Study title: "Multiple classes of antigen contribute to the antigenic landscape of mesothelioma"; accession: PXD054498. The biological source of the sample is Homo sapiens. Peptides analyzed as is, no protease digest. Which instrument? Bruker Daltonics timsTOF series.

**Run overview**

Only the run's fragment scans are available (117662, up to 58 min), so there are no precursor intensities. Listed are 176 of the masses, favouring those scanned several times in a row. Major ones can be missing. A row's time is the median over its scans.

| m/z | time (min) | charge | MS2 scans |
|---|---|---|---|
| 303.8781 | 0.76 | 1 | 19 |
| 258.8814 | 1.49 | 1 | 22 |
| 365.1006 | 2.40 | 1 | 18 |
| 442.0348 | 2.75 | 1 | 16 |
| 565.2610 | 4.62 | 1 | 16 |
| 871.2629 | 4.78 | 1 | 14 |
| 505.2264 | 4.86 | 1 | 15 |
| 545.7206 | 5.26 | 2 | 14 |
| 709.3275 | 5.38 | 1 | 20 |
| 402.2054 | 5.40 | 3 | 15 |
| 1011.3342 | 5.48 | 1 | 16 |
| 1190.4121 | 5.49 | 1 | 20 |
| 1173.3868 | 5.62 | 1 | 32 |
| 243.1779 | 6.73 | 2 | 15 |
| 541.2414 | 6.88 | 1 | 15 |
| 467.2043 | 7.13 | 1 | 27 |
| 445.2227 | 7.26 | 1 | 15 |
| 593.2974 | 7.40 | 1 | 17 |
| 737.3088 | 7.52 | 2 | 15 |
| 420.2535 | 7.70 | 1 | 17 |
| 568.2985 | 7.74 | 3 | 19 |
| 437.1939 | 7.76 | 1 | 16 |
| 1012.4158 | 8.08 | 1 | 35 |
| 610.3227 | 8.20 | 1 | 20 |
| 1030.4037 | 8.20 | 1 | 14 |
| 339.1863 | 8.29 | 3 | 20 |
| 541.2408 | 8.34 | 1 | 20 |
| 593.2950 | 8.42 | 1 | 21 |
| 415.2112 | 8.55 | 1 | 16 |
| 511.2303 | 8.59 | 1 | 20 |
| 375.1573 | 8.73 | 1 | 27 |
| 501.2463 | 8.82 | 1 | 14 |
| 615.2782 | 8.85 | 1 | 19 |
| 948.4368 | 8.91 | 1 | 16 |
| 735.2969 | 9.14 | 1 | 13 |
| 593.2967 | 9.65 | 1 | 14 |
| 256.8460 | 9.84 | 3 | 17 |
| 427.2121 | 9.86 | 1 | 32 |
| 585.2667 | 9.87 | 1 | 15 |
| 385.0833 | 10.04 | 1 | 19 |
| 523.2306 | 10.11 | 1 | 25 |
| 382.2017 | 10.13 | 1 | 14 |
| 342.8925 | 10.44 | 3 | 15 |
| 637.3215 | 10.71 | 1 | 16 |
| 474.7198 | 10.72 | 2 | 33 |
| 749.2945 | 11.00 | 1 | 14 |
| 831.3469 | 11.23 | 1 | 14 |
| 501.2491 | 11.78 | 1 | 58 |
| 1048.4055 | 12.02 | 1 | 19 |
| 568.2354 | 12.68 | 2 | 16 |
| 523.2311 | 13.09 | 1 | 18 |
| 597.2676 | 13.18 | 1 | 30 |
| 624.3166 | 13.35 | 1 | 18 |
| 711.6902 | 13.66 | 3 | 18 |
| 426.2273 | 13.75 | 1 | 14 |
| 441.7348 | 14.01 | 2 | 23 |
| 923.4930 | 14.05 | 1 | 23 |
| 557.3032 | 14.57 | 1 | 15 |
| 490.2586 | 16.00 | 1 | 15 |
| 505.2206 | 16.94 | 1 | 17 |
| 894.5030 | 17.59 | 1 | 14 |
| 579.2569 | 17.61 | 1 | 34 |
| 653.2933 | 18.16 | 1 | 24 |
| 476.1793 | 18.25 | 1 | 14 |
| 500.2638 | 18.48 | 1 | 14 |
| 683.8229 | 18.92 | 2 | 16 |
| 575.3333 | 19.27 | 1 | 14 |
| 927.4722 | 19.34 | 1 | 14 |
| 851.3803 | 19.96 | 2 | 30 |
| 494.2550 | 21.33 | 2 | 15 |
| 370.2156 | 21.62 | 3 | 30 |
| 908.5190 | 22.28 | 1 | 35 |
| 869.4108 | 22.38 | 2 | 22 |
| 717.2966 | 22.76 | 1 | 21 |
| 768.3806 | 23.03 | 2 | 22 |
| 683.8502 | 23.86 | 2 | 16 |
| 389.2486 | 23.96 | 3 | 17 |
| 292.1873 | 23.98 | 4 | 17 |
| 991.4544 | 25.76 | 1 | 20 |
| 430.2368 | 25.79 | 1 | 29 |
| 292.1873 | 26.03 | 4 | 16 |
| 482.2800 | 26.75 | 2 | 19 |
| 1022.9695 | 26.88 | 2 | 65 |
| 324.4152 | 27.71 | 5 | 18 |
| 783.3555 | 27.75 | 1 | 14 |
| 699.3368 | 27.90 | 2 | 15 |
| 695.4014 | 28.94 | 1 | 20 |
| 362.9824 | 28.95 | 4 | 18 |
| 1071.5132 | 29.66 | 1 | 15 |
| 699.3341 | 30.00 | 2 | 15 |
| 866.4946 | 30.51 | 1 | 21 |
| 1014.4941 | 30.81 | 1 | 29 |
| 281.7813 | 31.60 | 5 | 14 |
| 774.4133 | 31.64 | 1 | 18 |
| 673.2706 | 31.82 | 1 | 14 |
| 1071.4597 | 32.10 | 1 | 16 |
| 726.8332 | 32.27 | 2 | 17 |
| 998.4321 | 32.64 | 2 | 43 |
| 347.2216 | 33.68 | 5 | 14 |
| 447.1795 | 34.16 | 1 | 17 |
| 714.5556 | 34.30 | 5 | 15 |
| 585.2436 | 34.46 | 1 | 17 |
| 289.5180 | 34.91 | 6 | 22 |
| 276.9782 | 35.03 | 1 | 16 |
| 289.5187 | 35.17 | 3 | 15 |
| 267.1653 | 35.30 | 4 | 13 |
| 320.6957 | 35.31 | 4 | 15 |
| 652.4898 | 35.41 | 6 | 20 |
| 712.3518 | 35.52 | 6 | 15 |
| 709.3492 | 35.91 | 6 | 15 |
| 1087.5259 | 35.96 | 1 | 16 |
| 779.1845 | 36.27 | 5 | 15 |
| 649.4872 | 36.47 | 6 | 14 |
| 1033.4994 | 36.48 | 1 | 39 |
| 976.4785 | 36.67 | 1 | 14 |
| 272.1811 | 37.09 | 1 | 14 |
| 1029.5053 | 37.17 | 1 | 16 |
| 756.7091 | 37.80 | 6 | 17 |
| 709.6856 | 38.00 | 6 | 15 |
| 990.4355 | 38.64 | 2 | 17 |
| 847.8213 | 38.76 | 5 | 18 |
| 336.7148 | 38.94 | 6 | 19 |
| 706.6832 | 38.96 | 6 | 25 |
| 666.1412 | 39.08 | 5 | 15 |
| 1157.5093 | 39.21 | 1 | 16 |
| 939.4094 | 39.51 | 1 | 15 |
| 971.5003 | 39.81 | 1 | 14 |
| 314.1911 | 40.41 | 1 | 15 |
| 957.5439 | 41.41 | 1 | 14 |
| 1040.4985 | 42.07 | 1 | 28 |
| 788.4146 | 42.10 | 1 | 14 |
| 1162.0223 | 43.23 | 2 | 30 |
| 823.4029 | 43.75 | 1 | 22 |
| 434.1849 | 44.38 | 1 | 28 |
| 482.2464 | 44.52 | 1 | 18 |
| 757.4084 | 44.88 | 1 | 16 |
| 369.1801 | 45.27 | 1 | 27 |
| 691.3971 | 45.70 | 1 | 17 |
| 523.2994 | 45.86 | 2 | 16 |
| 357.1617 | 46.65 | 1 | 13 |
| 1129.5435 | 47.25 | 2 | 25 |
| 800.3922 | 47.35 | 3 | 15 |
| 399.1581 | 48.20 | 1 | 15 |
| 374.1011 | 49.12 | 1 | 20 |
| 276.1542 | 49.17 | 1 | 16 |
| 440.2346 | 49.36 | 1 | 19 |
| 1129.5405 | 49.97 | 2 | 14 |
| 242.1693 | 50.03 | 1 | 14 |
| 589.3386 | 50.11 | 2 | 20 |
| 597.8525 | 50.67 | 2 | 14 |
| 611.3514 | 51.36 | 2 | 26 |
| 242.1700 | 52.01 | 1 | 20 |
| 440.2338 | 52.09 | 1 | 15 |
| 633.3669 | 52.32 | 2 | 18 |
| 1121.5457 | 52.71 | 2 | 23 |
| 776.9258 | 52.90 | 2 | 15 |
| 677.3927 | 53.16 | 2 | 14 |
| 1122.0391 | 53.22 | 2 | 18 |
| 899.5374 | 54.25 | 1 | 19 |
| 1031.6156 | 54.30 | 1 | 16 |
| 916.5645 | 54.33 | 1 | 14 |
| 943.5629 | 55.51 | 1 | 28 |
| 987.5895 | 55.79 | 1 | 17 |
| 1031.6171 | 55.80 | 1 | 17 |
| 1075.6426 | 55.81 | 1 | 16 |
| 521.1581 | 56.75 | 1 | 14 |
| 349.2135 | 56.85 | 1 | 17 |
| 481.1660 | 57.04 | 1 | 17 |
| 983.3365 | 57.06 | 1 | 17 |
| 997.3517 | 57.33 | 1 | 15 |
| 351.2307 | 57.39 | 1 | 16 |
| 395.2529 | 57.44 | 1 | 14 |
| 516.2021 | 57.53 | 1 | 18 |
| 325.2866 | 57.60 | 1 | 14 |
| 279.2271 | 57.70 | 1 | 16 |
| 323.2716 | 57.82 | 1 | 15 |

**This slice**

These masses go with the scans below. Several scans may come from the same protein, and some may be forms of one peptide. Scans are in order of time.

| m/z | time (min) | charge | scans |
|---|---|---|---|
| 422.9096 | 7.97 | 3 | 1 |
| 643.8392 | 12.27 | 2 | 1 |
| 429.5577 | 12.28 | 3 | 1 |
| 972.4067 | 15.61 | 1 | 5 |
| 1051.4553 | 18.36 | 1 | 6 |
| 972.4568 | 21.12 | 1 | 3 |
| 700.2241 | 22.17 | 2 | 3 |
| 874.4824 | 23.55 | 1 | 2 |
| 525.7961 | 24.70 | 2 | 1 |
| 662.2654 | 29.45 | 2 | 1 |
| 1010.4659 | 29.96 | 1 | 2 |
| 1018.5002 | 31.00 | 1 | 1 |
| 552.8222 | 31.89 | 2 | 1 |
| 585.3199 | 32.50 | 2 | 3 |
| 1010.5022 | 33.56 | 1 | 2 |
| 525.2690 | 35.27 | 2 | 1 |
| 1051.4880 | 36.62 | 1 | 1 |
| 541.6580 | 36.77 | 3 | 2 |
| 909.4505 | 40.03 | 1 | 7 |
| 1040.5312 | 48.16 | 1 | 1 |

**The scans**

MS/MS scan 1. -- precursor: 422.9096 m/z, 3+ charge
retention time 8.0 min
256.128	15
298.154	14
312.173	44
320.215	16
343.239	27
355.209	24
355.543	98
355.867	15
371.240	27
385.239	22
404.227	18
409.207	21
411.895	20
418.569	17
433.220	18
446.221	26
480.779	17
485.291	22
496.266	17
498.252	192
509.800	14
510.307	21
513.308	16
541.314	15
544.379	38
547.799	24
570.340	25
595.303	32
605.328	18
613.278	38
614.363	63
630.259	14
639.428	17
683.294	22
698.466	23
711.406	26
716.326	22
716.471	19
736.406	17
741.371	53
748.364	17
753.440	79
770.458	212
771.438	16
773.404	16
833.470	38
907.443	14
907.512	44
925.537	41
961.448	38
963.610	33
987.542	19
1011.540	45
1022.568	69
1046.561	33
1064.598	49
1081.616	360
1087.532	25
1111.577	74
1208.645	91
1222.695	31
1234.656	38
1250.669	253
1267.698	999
Interpretation: no peptide assigned

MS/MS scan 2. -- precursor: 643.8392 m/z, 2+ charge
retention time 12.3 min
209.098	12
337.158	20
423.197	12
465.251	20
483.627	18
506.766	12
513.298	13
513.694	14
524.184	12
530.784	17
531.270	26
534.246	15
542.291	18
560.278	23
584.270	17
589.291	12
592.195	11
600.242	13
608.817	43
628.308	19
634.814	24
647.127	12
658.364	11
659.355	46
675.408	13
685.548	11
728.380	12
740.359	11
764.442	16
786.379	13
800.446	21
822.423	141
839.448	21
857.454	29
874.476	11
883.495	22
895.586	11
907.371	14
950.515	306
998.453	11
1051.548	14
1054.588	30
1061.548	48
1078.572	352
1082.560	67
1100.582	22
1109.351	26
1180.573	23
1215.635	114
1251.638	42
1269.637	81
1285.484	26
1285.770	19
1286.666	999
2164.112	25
Interpretation: AHQKYVRQAW, probability 99%
Explained peaks: 209.10: b(2), 337.16: b(3), 465.25: b(4), 531.27: y(8)-NH3 2+, 560.28: y(4), 628.31: b(5), 634.81: precursor-H2O 2+, 659.36: y(5), 822.42: y(6), 883.50: b(7), 950.52: y(7), 1054.59: a(9), 1061.55: y(8)-NH3, 1078.57: y(8), 1082.56: b(9), 1215.64: y(9), 1286.67: precursor

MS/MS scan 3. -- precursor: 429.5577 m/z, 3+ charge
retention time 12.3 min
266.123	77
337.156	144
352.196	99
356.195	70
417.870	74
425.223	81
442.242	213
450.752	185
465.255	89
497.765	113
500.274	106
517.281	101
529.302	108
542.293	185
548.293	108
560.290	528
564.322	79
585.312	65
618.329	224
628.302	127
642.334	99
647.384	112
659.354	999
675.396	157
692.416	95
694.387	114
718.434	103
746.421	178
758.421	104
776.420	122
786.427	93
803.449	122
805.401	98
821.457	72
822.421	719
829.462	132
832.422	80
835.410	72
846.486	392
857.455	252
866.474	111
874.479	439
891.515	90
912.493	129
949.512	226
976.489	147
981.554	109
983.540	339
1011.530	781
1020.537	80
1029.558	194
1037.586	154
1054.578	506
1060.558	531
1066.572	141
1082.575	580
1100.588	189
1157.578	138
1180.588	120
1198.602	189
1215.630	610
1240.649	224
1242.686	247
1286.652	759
The same neutral mass as scan 2, at another charge and at about the same time. Shared peaks include that scan's b(3), b(4), b(5), b(9), y(4), y(5), y(6) and y(9).
Interpretation: AHQKYVRQAW, probability 99%
Explained peaks: 337.16: b(3), 356.20: RQA internal, 442.24: b(7) 2+, 465.26: b(4), 497.77: b(8)-NH3 2+, 560.29: y(4), 628.30: b(5), 642.33: y(5)-NH3, 659.35: y(5), 805.40: y(6)-NH3, 822.42: y(6), 866.47: b(7)-NH3, 983.54: a(8), 1011.53: b(8), 1054.58: a(9), 1082.58: b(9), 1198.60: y(9)-NH3, 1215.63: y(9), 1286.65: precursor

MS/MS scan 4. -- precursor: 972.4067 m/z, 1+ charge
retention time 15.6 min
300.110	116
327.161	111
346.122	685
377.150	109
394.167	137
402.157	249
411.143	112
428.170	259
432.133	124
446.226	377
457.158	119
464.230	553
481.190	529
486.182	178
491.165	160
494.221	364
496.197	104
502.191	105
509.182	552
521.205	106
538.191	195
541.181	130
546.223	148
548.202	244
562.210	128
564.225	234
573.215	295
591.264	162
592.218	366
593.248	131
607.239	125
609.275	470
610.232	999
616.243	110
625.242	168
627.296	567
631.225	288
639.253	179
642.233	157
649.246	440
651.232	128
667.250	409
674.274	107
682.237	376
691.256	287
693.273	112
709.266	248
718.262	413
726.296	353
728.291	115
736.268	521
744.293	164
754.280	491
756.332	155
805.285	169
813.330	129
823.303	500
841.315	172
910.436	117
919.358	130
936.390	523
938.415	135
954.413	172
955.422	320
Interpretation: SEEYTGSSL, probability 99%
Explained peaks: 346.12: b(3), 464.23: y(5), 481.19: a(4), 509.18: b(4), 592.22: b(5)-H2O, 609.28: y(6)-H2O, 610.23: b(5), 627.30: y(6), 639.25: a(6), 649.25: b(6)-H2O, 667.25: b(6), 726.30: a(7), 736.27: b(7)-H2O, 754.28: b(7), 756.33: y(7), 823.30: b(8)-H2O, 841.32: b(8)

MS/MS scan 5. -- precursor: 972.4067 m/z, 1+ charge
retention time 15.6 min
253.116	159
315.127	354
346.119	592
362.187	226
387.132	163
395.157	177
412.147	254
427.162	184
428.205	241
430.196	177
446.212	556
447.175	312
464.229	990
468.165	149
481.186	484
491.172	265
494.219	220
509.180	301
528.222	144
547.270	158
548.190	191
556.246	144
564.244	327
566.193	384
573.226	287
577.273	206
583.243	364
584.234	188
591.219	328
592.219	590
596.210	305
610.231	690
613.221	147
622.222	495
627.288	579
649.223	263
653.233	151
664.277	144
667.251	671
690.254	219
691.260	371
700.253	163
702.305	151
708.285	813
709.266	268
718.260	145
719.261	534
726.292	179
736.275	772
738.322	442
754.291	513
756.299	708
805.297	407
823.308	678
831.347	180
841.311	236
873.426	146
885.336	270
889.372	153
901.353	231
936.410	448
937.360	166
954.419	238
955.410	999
The same precursor as scan 4 and at about the same time. Recurring here: that scan's b(3), b(4), b(5), b(6), b(7), b(8), y(5) and y(6).
Interpretation: SEEYTGSSL, probability 99%
Explained peaks: 346.12: b(3), 446.21: y(5)-H2O, 464.23: y(5), 481.19: a(4), 491.17: b(4)-H2O, 509.18: b(4), 592.22: b(5)-H2O, 610.23: b(5), 627.29: y(6), 667.25: b(6), 726.29: a(7), 736.28: b(7)-H2O, 738.32: y(7)-H2O, 754.29: b(7), 823.31: b(8)-H2O, 841.31: b(8)

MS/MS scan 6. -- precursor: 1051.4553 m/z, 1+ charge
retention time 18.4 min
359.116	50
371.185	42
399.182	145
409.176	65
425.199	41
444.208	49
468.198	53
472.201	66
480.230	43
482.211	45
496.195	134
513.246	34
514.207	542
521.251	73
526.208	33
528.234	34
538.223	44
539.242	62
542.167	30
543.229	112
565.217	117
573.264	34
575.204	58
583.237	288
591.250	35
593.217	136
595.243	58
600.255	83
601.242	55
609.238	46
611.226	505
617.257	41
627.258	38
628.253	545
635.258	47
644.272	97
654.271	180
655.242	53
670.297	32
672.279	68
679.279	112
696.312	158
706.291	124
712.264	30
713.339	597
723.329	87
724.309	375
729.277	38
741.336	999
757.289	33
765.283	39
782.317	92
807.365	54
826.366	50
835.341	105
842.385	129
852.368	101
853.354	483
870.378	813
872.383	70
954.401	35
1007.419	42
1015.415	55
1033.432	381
Interpretation: PTAEDNLEY, probability 99%
Explained peaks: 359.12: EDN internal, 371.19: a(4), 399.18: b(4), 472.20: EDNL internal, 496.20: b(5)-H2O, 514.21: b(5), 600.26: a(6), 611.23: b(6)-NH3, 628.25: b(6), 635.26: y(5)-H2O, 713.34: a(7), 723.33: b(7)-H2O, 724.31: b(7)-NH3, 741.34: b(7), 765.28: y(6)-NH3, 782.32: y(6), 835.34: y(7)-H2O, 842.39: a(8), 852.37: b(8)-H2O, 853.35: y(7), 870.38: b(8), 954.40: y(8), 1033.43: precursor-H2O

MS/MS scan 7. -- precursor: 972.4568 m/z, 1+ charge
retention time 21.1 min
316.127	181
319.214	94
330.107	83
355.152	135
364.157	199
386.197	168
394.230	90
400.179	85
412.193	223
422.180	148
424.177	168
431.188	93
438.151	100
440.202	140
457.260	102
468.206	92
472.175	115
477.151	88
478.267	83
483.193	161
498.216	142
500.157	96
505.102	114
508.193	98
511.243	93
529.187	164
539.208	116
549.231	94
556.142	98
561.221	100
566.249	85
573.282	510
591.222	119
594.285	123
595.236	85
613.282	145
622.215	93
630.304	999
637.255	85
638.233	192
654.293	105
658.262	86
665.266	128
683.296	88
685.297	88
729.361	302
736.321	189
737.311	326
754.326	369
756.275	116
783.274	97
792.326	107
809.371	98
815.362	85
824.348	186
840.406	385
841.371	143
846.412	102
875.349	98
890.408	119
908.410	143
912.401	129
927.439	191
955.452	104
Interpretation: NEVGPDAASL, probability 99%
Explained peaks: 355.15: PDAA internal, 400.18: b(4), 573.28: y(6), 595.24: b(6)-NH3, 630.30: y(7), 665.27: b(7)-H2O, 683.30: b(7), 729.36: y(8), 736.32: b(8)-H2O, 737.31: b(8)-NH3, 754.33: b(8), 824.35: b(9)-NH3, 840.41: y(9)-H2O, 841.37: b(9), 955.45: precursor-NH3

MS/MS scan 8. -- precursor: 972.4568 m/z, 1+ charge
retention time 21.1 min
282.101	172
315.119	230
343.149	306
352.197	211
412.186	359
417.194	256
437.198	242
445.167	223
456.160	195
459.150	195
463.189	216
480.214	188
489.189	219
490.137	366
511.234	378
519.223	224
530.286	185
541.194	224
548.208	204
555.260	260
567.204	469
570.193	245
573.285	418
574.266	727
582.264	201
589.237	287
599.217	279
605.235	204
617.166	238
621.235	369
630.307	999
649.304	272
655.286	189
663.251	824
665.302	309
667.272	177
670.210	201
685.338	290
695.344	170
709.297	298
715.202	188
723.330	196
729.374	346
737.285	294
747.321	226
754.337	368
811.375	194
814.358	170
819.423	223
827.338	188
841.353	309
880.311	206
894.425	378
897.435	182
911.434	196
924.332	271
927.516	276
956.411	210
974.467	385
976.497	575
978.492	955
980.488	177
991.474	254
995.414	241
The same precursor as scan 7 and at about the same time. Shared peaks include that scan's b(8), b(9), y(6), y(7) and y(8).
Interpretation: NEVGPDAASL, probability 99%
Explained peaks: 480.21: b(5)-NH3, 573.29: y(6), 630.31: y(7), 729.37: y(8), 754.34: b(8), 841.35: b(9)

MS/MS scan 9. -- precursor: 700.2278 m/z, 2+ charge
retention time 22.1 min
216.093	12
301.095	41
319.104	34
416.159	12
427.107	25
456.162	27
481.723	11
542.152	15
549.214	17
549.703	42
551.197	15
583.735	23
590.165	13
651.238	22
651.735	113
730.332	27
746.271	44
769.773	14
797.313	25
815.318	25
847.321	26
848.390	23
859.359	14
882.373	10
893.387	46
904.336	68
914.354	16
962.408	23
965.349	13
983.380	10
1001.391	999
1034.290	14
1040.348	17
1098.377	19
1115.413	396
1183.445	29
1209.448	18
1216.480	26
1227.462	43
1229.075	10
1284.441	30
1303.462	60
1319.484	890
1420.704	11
Interpretation: no reliable match

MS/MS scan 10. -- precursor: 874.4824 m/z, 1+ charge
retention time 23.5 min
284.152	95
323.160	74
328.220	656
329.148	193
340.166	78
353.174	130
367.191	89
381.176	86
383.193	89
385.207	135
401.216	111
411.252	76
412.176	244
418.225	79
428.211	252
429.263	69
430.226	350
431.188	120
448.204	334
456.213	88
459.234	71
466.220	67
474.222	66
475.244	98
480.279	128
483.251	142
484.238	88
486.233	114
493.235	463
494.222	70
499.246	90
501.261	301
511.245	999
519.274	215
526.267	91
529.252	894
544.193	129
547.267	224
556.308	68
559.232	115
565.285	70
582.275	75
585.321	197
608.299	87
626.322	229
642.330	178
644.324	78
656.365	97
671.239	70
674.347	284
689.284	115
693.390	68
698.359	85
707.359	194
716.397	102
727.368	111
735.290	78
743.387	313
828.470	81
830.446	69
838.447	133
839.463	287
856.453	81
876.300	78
Interpretation: VTTGSTPVL, probability 99%
Explained peaks: 328.22: y(3), 385.21: STPV internal, 411.25: y(4)-H2O, 428.21: b(5)-H2O, 429.26: y(4), 519.27: a(6), 529.25: b(6)-H2O, 547.27: b(6), 626.32: b(7)-H2O, 644.32: b(7), 656.37: y(7)-H2O, 674.35: y(7), 743.39: b(8), 856.45: precursor-H2O

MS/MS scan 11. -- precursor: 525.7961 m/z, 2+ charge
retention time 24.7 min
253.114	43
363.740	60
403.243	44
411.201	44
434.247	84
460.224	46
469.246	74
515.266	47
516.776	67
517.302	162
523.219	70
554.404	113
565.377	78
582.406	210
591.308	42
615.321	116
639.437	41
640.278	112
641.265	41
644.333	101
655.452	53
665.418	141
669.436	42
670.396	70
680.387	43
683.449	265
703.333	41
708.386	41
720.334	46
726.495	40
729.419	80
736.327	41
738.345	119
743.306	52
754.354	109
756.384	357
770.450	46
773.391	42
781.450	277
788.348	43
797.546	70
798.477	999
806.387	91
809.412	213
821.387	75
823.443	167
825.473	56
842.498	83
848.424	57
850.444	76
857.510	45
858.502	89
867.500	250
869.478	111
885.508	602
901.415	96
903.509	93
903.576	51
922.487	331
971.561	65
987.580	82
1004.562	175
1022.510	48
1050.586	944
Interpretation: KLRALTDSF, probability 99%
Explained peaks: 253.11: y(2), 434.25: b(8)-H2O 2+, 554.40: a(5), 565.38: b(5)-NH3, 582.41: b(5), 655.45: a(6), 683.45: b(6), 781.45: b(7)-NH3, 798.48: b(7), 809.41: y(7), 857.51: a(8), 867.50: b(8)-H2O, 885.51: b(8), 922.49: y(8), 1050.59: precursor

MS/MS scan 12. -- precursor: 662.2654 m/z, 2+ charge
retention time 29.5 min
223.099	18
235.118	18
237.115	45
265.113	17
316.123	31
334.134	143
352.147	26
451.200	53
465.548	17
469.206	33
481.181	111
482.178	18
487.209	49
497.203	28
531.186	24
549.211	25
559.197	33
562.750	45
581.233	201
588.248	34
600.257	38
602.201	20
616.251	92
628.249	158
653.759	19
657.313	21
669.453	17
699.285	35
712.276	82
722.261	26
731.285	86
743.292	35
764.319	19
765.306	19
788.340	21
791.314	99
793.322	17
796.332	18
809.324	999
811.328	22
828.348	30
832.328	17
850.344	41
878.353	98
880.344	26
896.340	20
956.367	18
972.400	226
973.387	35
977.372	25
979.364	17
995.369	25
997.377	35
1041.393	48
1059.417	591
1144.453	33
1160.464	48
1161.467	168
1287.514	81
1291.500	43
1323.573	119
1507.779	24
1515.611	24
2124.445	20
Interpretation: YTSYPMHDFY, probability 99%
Explained peaks: 237.12: a(2), 265.11: b(2), 334.13: b(3)-H2O, 352.15: b(3), 481.18: PMHD internal, 482.18: PMHD internal iso1, 497.20: b(4)-H2O, 581.23: y(4), 628.25: PMHDF internal, 653.76: precursor-NH3 2+, 712.28: y(5), 743.29: b(6), 791.31: y(6)-H2O, 809.32: y(6), 880.34: b(7), 972.40: y(7), 973.39: y(7) iso1, 977.37: b(8)-H2O, 995.37: b(8), 1041.39: y(8)-H2O, 1059.42: y(8), 1160.46: y(9)

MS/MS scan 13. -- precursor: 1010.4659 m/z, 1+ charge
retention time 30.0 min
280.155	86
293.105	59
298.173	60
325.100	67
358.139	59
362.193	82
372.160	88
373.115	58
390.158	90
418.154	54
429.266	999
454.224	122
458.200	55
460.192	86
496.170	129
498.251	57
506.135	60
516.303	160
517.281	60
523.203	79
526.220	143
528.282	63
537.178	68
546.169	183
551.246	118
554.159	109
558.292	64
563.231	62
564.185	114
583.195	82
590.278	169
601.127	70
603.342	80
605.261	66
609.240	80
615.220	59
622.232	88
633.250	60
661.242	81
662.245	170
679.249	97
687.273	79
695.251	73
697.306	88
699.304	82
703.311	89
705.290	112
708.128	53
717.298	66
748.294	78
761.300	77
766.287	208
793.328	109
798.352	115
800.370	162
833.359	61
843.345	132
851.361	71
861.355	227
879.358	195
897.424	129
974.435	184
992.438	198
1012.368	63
Interpretation: YEDSSPSLL, probability 99%
Explained peaks: 293.11: b(2), 298.17: PSL internal, 429.27: y(4), 516.30: y(5), 564.19: b(5)-H2O, 603.34: y(6), 661.24: b(6)-H2O, 679.25: b(6), 748.29: b(7)-H2O, 766.29: b(7), 851.36: a(8), 861.36: b(8)-H2O, 879.36: b(8), 992.44: precursor-H2O

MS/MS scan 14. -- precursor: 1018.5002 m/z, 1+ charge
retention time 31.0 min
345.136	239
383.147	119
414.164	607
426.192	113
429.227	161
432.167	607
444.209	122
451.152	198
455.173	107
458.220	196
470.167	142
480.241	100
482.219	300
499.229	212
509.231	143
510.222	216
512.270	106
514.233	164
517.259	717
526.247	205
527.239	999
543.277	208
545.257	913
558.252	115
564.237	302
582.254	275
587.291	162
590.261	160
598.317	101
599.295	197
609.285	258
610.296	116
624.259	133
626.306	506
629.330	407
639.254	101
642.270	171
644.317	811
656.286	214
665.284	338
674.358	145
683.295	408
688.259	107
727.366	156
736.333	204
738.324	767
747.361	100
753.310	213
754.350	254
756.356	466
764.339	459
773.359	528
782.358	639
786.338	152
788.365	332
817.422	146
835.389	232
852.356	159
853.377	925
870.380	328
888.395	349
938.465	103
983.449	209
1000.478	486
Interpretation: TENSIVENL, probability 98%
Explained peaks: 345.14: b(3), 429.23: SIVE internal, 432.17: b(4), 444.21: ENSI internal, 527.24: b(5)-H2O, 626.31: b(6)-H2O, 644.32: b(6), 674.36: y(6), 773.36: b(7), 870.38: b(8)-NH3, 1000.48: precursor-H2O

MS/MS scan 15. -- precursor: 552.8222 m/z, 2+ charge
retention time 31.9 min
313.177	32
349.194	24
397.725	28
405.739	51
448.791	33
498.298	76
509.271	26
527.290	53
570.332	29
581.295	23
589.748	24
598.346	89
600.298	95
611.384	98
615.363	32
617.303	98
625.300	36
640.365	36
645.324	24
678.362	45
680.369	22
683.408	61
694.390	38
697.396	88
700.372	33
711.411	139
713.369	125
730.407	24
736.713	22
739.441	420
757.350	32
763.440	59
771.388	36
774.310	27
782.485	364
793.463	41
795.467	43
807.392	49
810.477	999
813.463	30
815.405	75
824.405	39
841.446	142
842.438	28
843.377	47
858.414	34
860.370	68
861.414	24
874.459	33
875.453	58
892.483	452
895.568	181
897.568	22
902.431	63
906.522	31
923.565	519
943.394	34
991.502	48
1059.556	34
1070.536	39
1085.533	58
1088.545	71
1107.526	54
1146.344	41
Interpretation: LVERLQALY, probability 99%
Explained peaks: 405.74: b(7) 2+, 498.30: b(4), 527.29: ERLQ internal, 611.38: b(5), 739.44: b(6), 763.44: y(6), 782.49: a(7), 810.48: b(7), 875.45: y(7)-NH3, 892.48: y(7), 895.57: a(8), 923.57: b(8)

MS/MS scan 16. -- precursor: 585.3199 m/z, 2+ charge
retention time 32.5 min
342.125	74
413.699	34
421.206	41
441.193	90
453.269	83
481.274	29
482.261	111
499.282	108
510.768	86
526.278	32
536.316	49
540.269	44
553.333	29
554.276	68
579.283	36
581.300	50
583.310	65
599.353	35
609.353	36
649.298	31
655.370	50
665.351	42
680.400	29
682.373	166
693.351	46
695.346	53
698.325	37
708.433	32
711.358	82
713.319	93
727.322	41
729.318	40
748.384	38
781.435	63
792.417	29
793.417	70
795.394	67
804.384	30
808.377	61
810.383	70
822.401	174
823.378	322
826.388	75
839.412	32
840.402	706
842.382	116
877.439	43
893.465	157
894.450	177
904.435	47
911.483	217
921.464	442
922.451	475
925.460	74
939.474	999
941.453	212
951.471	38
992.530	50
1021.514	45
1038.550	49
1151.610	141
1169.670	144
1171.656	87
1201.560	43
Interpretation: QEKLPDEVVL, probability 99%
Explained peaks: 342.13: PDE internal, 441.19: PDEV internal, 481.27: b(4)-H2O, 482.26: b(4)-NH3, 499.28: b(4), 510.77: b(9)-H2O 2+, 540.27: PDEVV internal, 693.35: b(6)-H2O, 711.36: b(6), 822.40: b(7)-H2O, 823.38: b(7)-NH3, 840.40: b(7), 911.48: a(8), 921.46: b(8)-H2O, 922.45: b(8)-NH3, 939.47: b(8), 1021.51: b(9)-NH3, 1038.55: b(9)

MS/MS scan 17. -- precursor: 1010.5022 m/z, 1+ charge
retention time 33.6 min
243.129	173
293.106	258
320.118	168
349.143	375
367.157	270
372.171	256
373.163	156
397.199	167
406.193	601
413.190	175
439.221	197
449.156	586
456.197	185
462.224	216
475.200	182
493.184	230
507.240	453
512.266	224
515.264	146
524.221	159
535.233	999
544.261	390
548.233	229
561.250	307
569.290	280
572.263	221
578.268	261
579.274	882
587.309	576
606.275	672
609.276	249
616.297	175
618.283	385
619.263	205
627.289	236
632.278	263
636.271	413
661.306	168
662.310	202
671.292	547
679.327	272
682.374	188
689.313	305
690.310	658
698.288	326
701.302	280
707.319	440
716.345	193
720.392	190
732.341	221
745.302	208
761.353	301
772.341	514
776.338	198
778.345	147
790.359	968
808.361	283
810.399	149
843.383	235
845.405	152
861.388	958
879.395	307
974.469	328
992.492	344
Interpretation: YELEATTAL, probability 90%
Explained peaks: 293.11: b(2), 372.17: ELE internal, 406.19: b(3), 507.24: a(4), 535.23: b(4), 578.27: a(5), 587.31: y(6)-H2O, 606.28: b(5), 679.33: a(6), 689.31: b(6)-H2O, 707.32: b(6), 790.36: b(7)-H2O, 808.36: b(7), 861.39: b(8)-H2O, 879.40: b(8), 992.49: precursor-H2O

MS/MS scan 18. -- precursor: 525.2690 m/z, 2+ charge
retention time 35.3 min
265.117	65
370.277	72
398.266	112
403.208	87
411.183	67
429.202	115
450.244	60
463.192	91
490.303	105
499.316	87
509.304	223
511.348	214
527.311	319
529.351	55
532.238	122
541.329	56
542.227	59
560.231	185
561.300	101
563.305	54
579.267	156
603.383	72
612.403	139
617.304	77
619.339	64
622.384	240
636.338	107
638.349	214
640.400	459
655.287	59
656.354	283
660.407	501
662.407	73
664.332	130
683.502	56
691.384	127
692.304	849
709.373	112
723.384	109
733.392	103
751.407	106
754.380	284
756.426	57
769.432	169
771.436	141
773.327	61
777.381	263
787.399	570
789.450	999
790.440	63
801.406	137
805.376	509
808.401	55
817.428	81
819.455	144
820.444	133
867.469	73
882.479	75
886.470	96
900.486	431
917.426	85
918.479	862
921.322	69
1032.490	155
Interpretation: MEEGLKVLM, probability 99%
Explained peaks: 429.20: EEGL internal, 490.30: y(4), 532.24: a(5), 542.23: b(5)-H2O, 560.23: b(5), 603.38: y(5), 660.41: y(6), 771.44: y(7)-H2O, 787.40: b(7), 789.45: y(7), 790.44: y(7) iso1, 882.48: b(8)-H2O, 900.49: b(8), 918.48: y(8)

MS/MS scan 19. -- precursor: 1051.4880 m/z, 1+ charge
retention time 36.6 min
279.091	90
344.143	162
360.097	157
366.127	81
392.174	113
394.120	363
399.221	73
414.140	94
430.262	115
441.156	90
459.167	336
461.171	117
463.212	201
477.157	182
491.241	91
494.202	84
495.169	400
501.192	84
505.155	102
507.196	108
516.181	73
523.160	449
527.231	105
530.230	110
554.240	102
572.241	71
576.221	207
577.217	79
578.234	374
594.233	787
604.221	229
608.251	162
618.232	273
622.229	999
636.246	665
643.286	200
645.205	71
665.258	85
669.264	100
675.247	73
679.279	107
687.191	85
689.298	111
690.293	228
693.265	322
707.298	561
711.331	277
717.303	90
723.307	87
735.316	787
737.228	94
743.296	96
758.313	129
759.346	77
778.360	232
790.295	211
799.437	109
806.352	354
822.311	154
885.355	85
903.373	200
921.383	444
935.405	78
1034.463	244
Interpretation: VEDDYIANL, probability 99%
Explained peaks: 344.14: b(3), 360.10: EDD internal, 392.17: DYI internal, 394.12: DDY internal, 430.26: y(4), 441.16: b(4)-H2O, 459.17: b(4), 463.21: DYIA internal, 523.16: EDDY internal, 594.23: a(5), 604.22: b(5)-H2O, 622.23: b(5), 717.30: b(6)-H2O, 735.32: b(6), 778.36: a(7), 806.35: b(7), 903.37: b(8)-NH3, 935.41: y(8)-NH3, 1034.46: precursor-NH3

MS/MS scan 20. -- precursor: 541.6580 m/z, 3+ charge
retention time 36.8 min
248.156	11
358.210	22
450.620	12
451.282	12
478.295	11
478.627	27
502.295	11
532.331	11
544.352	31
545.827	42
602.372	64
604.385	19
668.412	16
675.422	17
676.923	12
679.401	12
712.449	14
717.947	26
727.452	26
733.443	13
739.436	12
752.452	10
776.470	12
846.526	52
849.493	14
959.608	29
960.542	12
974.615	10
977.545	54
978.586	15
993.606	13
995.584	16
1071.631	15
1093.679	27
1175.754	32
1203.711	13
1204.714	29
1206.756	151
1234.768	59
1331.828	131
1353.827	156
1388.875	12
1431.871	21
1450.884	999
Interpretation: unknown

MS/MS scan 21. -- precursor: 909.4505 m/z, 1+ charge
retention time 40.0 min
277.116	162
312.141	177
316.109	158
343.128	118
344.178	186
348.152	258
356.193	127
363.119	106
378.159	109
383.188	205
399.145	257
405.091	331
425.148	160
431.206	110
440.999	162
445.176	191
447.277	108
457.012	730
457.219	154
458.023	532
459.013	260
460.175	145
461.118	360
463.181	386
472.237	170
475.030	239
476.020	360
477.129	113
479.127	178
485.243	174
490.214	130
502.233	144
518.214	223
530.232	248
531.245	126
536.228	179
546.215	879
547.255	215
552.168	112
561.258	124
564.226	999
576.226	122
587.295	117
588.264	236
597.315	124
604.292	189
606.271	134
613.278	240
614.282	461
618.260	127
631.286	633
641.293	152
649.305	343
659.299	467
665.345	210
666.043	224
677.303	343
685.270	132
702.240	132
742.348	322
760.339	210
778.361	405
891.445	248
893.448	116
Interpretation: FEADTITL, probability 95%
Explained peaks: 277.12: b(2), 316.11: EAD internal, 348.15: b(3), 431.21: DTIT internal, 447.28: y(4), 463.18: b(4), 536.23: a(5), 546.22: b(5)-H2O, 564.23: b(5), 649.31: a(6), 659.30: b(6)-H2O, 677.30: b(6), 760.34: b(7)-H2O, 778.36: b(7), 891.45: precursor-H2O

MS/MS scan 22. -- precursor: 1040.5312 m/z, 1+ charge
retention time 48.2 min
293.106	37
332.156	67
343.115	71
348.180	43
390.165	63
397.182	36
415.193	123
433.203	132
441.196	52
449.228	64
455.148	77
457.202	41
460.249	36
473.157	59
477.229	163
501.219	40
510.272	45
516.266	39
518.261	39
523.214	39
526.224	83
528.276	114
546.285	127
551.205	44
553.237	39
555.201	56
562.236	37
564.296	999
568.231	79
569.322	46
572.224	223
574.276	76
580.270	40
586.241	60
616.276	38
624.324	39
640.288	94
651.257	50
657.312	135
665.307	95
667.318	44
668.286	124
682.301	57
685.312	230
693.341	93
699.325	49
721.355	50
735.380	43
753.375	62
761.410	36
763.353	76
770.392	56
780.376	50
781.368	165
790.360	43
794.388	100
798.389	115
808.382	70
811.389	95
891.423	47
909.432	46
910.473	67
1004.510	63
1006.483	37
Interpretation: LAYEPFSTL, probability 99%
Explained peaks: 332.16: PFS internal, 348.18: b(3), 390.17: YEP internal, 433.20: PFST internal, 449.23: y(4)-H2O, 477.23: b(4), 546.29: y(5)-H2O, 564.30: y(5), 574.28: b(5), 693.34: y(6), 721.36: b(6), 780.38: a(7), 790.36: b(7)-H2O, 808.38: b(7), 891.42: b(8)-H2O, 909.43: b(8)

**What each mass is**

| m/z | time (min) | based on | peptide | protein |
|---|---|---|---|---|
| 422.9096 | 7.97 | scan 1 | unlabelled | - |
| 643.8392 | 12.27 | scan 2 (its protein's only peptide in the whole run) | AHQKYVRQAW | RPL14 (rests on one peptide) |
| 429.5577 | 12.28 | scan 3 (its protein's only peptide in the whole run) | AHQKYVRQAW | RPL14 (rests on one peptide) |
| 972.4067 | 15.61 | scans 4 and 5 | SEEYTGSSL | DNAJB12 |
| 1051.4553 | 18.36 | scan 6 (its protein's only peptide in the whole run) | PTAEDNLEY | CRKL (rests on one peptide) |
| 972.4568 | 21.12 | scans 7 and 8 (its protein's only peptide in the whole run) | NEVGPDAASL | ABCC5 (rests on one peptide) |
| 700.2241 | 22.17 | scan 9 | unlabelled | - |
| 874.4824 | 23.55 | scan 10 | VTTGSTPVL | FBXO11 |
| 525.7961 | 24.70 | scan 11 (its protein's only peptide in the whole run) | KLRALTDSF | SRI (rests on one peptide) |
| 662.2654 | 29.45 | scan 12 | YTSYPMHDFY | FBXO11 |
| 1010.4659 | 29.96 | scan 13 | YEDSSPSLL | TRIM6 |
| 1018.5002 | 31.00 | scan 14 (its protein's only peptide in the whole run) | TENSIVENL | MYO1E (rests on one peptide) |
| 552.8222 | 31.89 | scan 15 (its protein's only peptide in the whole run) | LVERLQALY | USP18 (rests on one peptide) |
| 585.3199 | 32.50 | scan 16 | QEKLPDEVVL | FBXO11 |
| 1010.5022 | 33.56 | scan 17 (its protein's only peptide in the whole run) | YELEATTAL | CCNG2 (rests on one peptide) |
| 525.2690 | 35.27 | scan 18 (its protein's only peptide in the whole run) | MEEGLKVLM | TSR1 (rests on one peptide) |
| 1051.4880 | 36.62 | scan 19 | VEDDYIANL | DNAJB12 |
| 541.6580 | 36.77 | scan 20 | unlabelled | - |
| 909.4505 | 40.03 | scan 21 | FEADTITL | NCOA4 |
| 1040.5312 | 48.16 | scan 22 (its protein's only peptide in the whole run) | LAYEPFSTL | GTF3C3 (rests on one peptide) |

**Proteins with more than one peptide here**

- Scans 4, 5 and 19: 2 peptides of DnaJ homolog subfamily B member 12 (DNAJB12, Q9NXW2). These scans cover residues 302-310 and 317-325 of its 375 residues.
- Scans 10, 12 and 16: 3 peptides of F-box only protein 11 (FBXO11, Q86XK2). These scans cover residues 156-165, 622-630 and 842-851 of its 927 residues.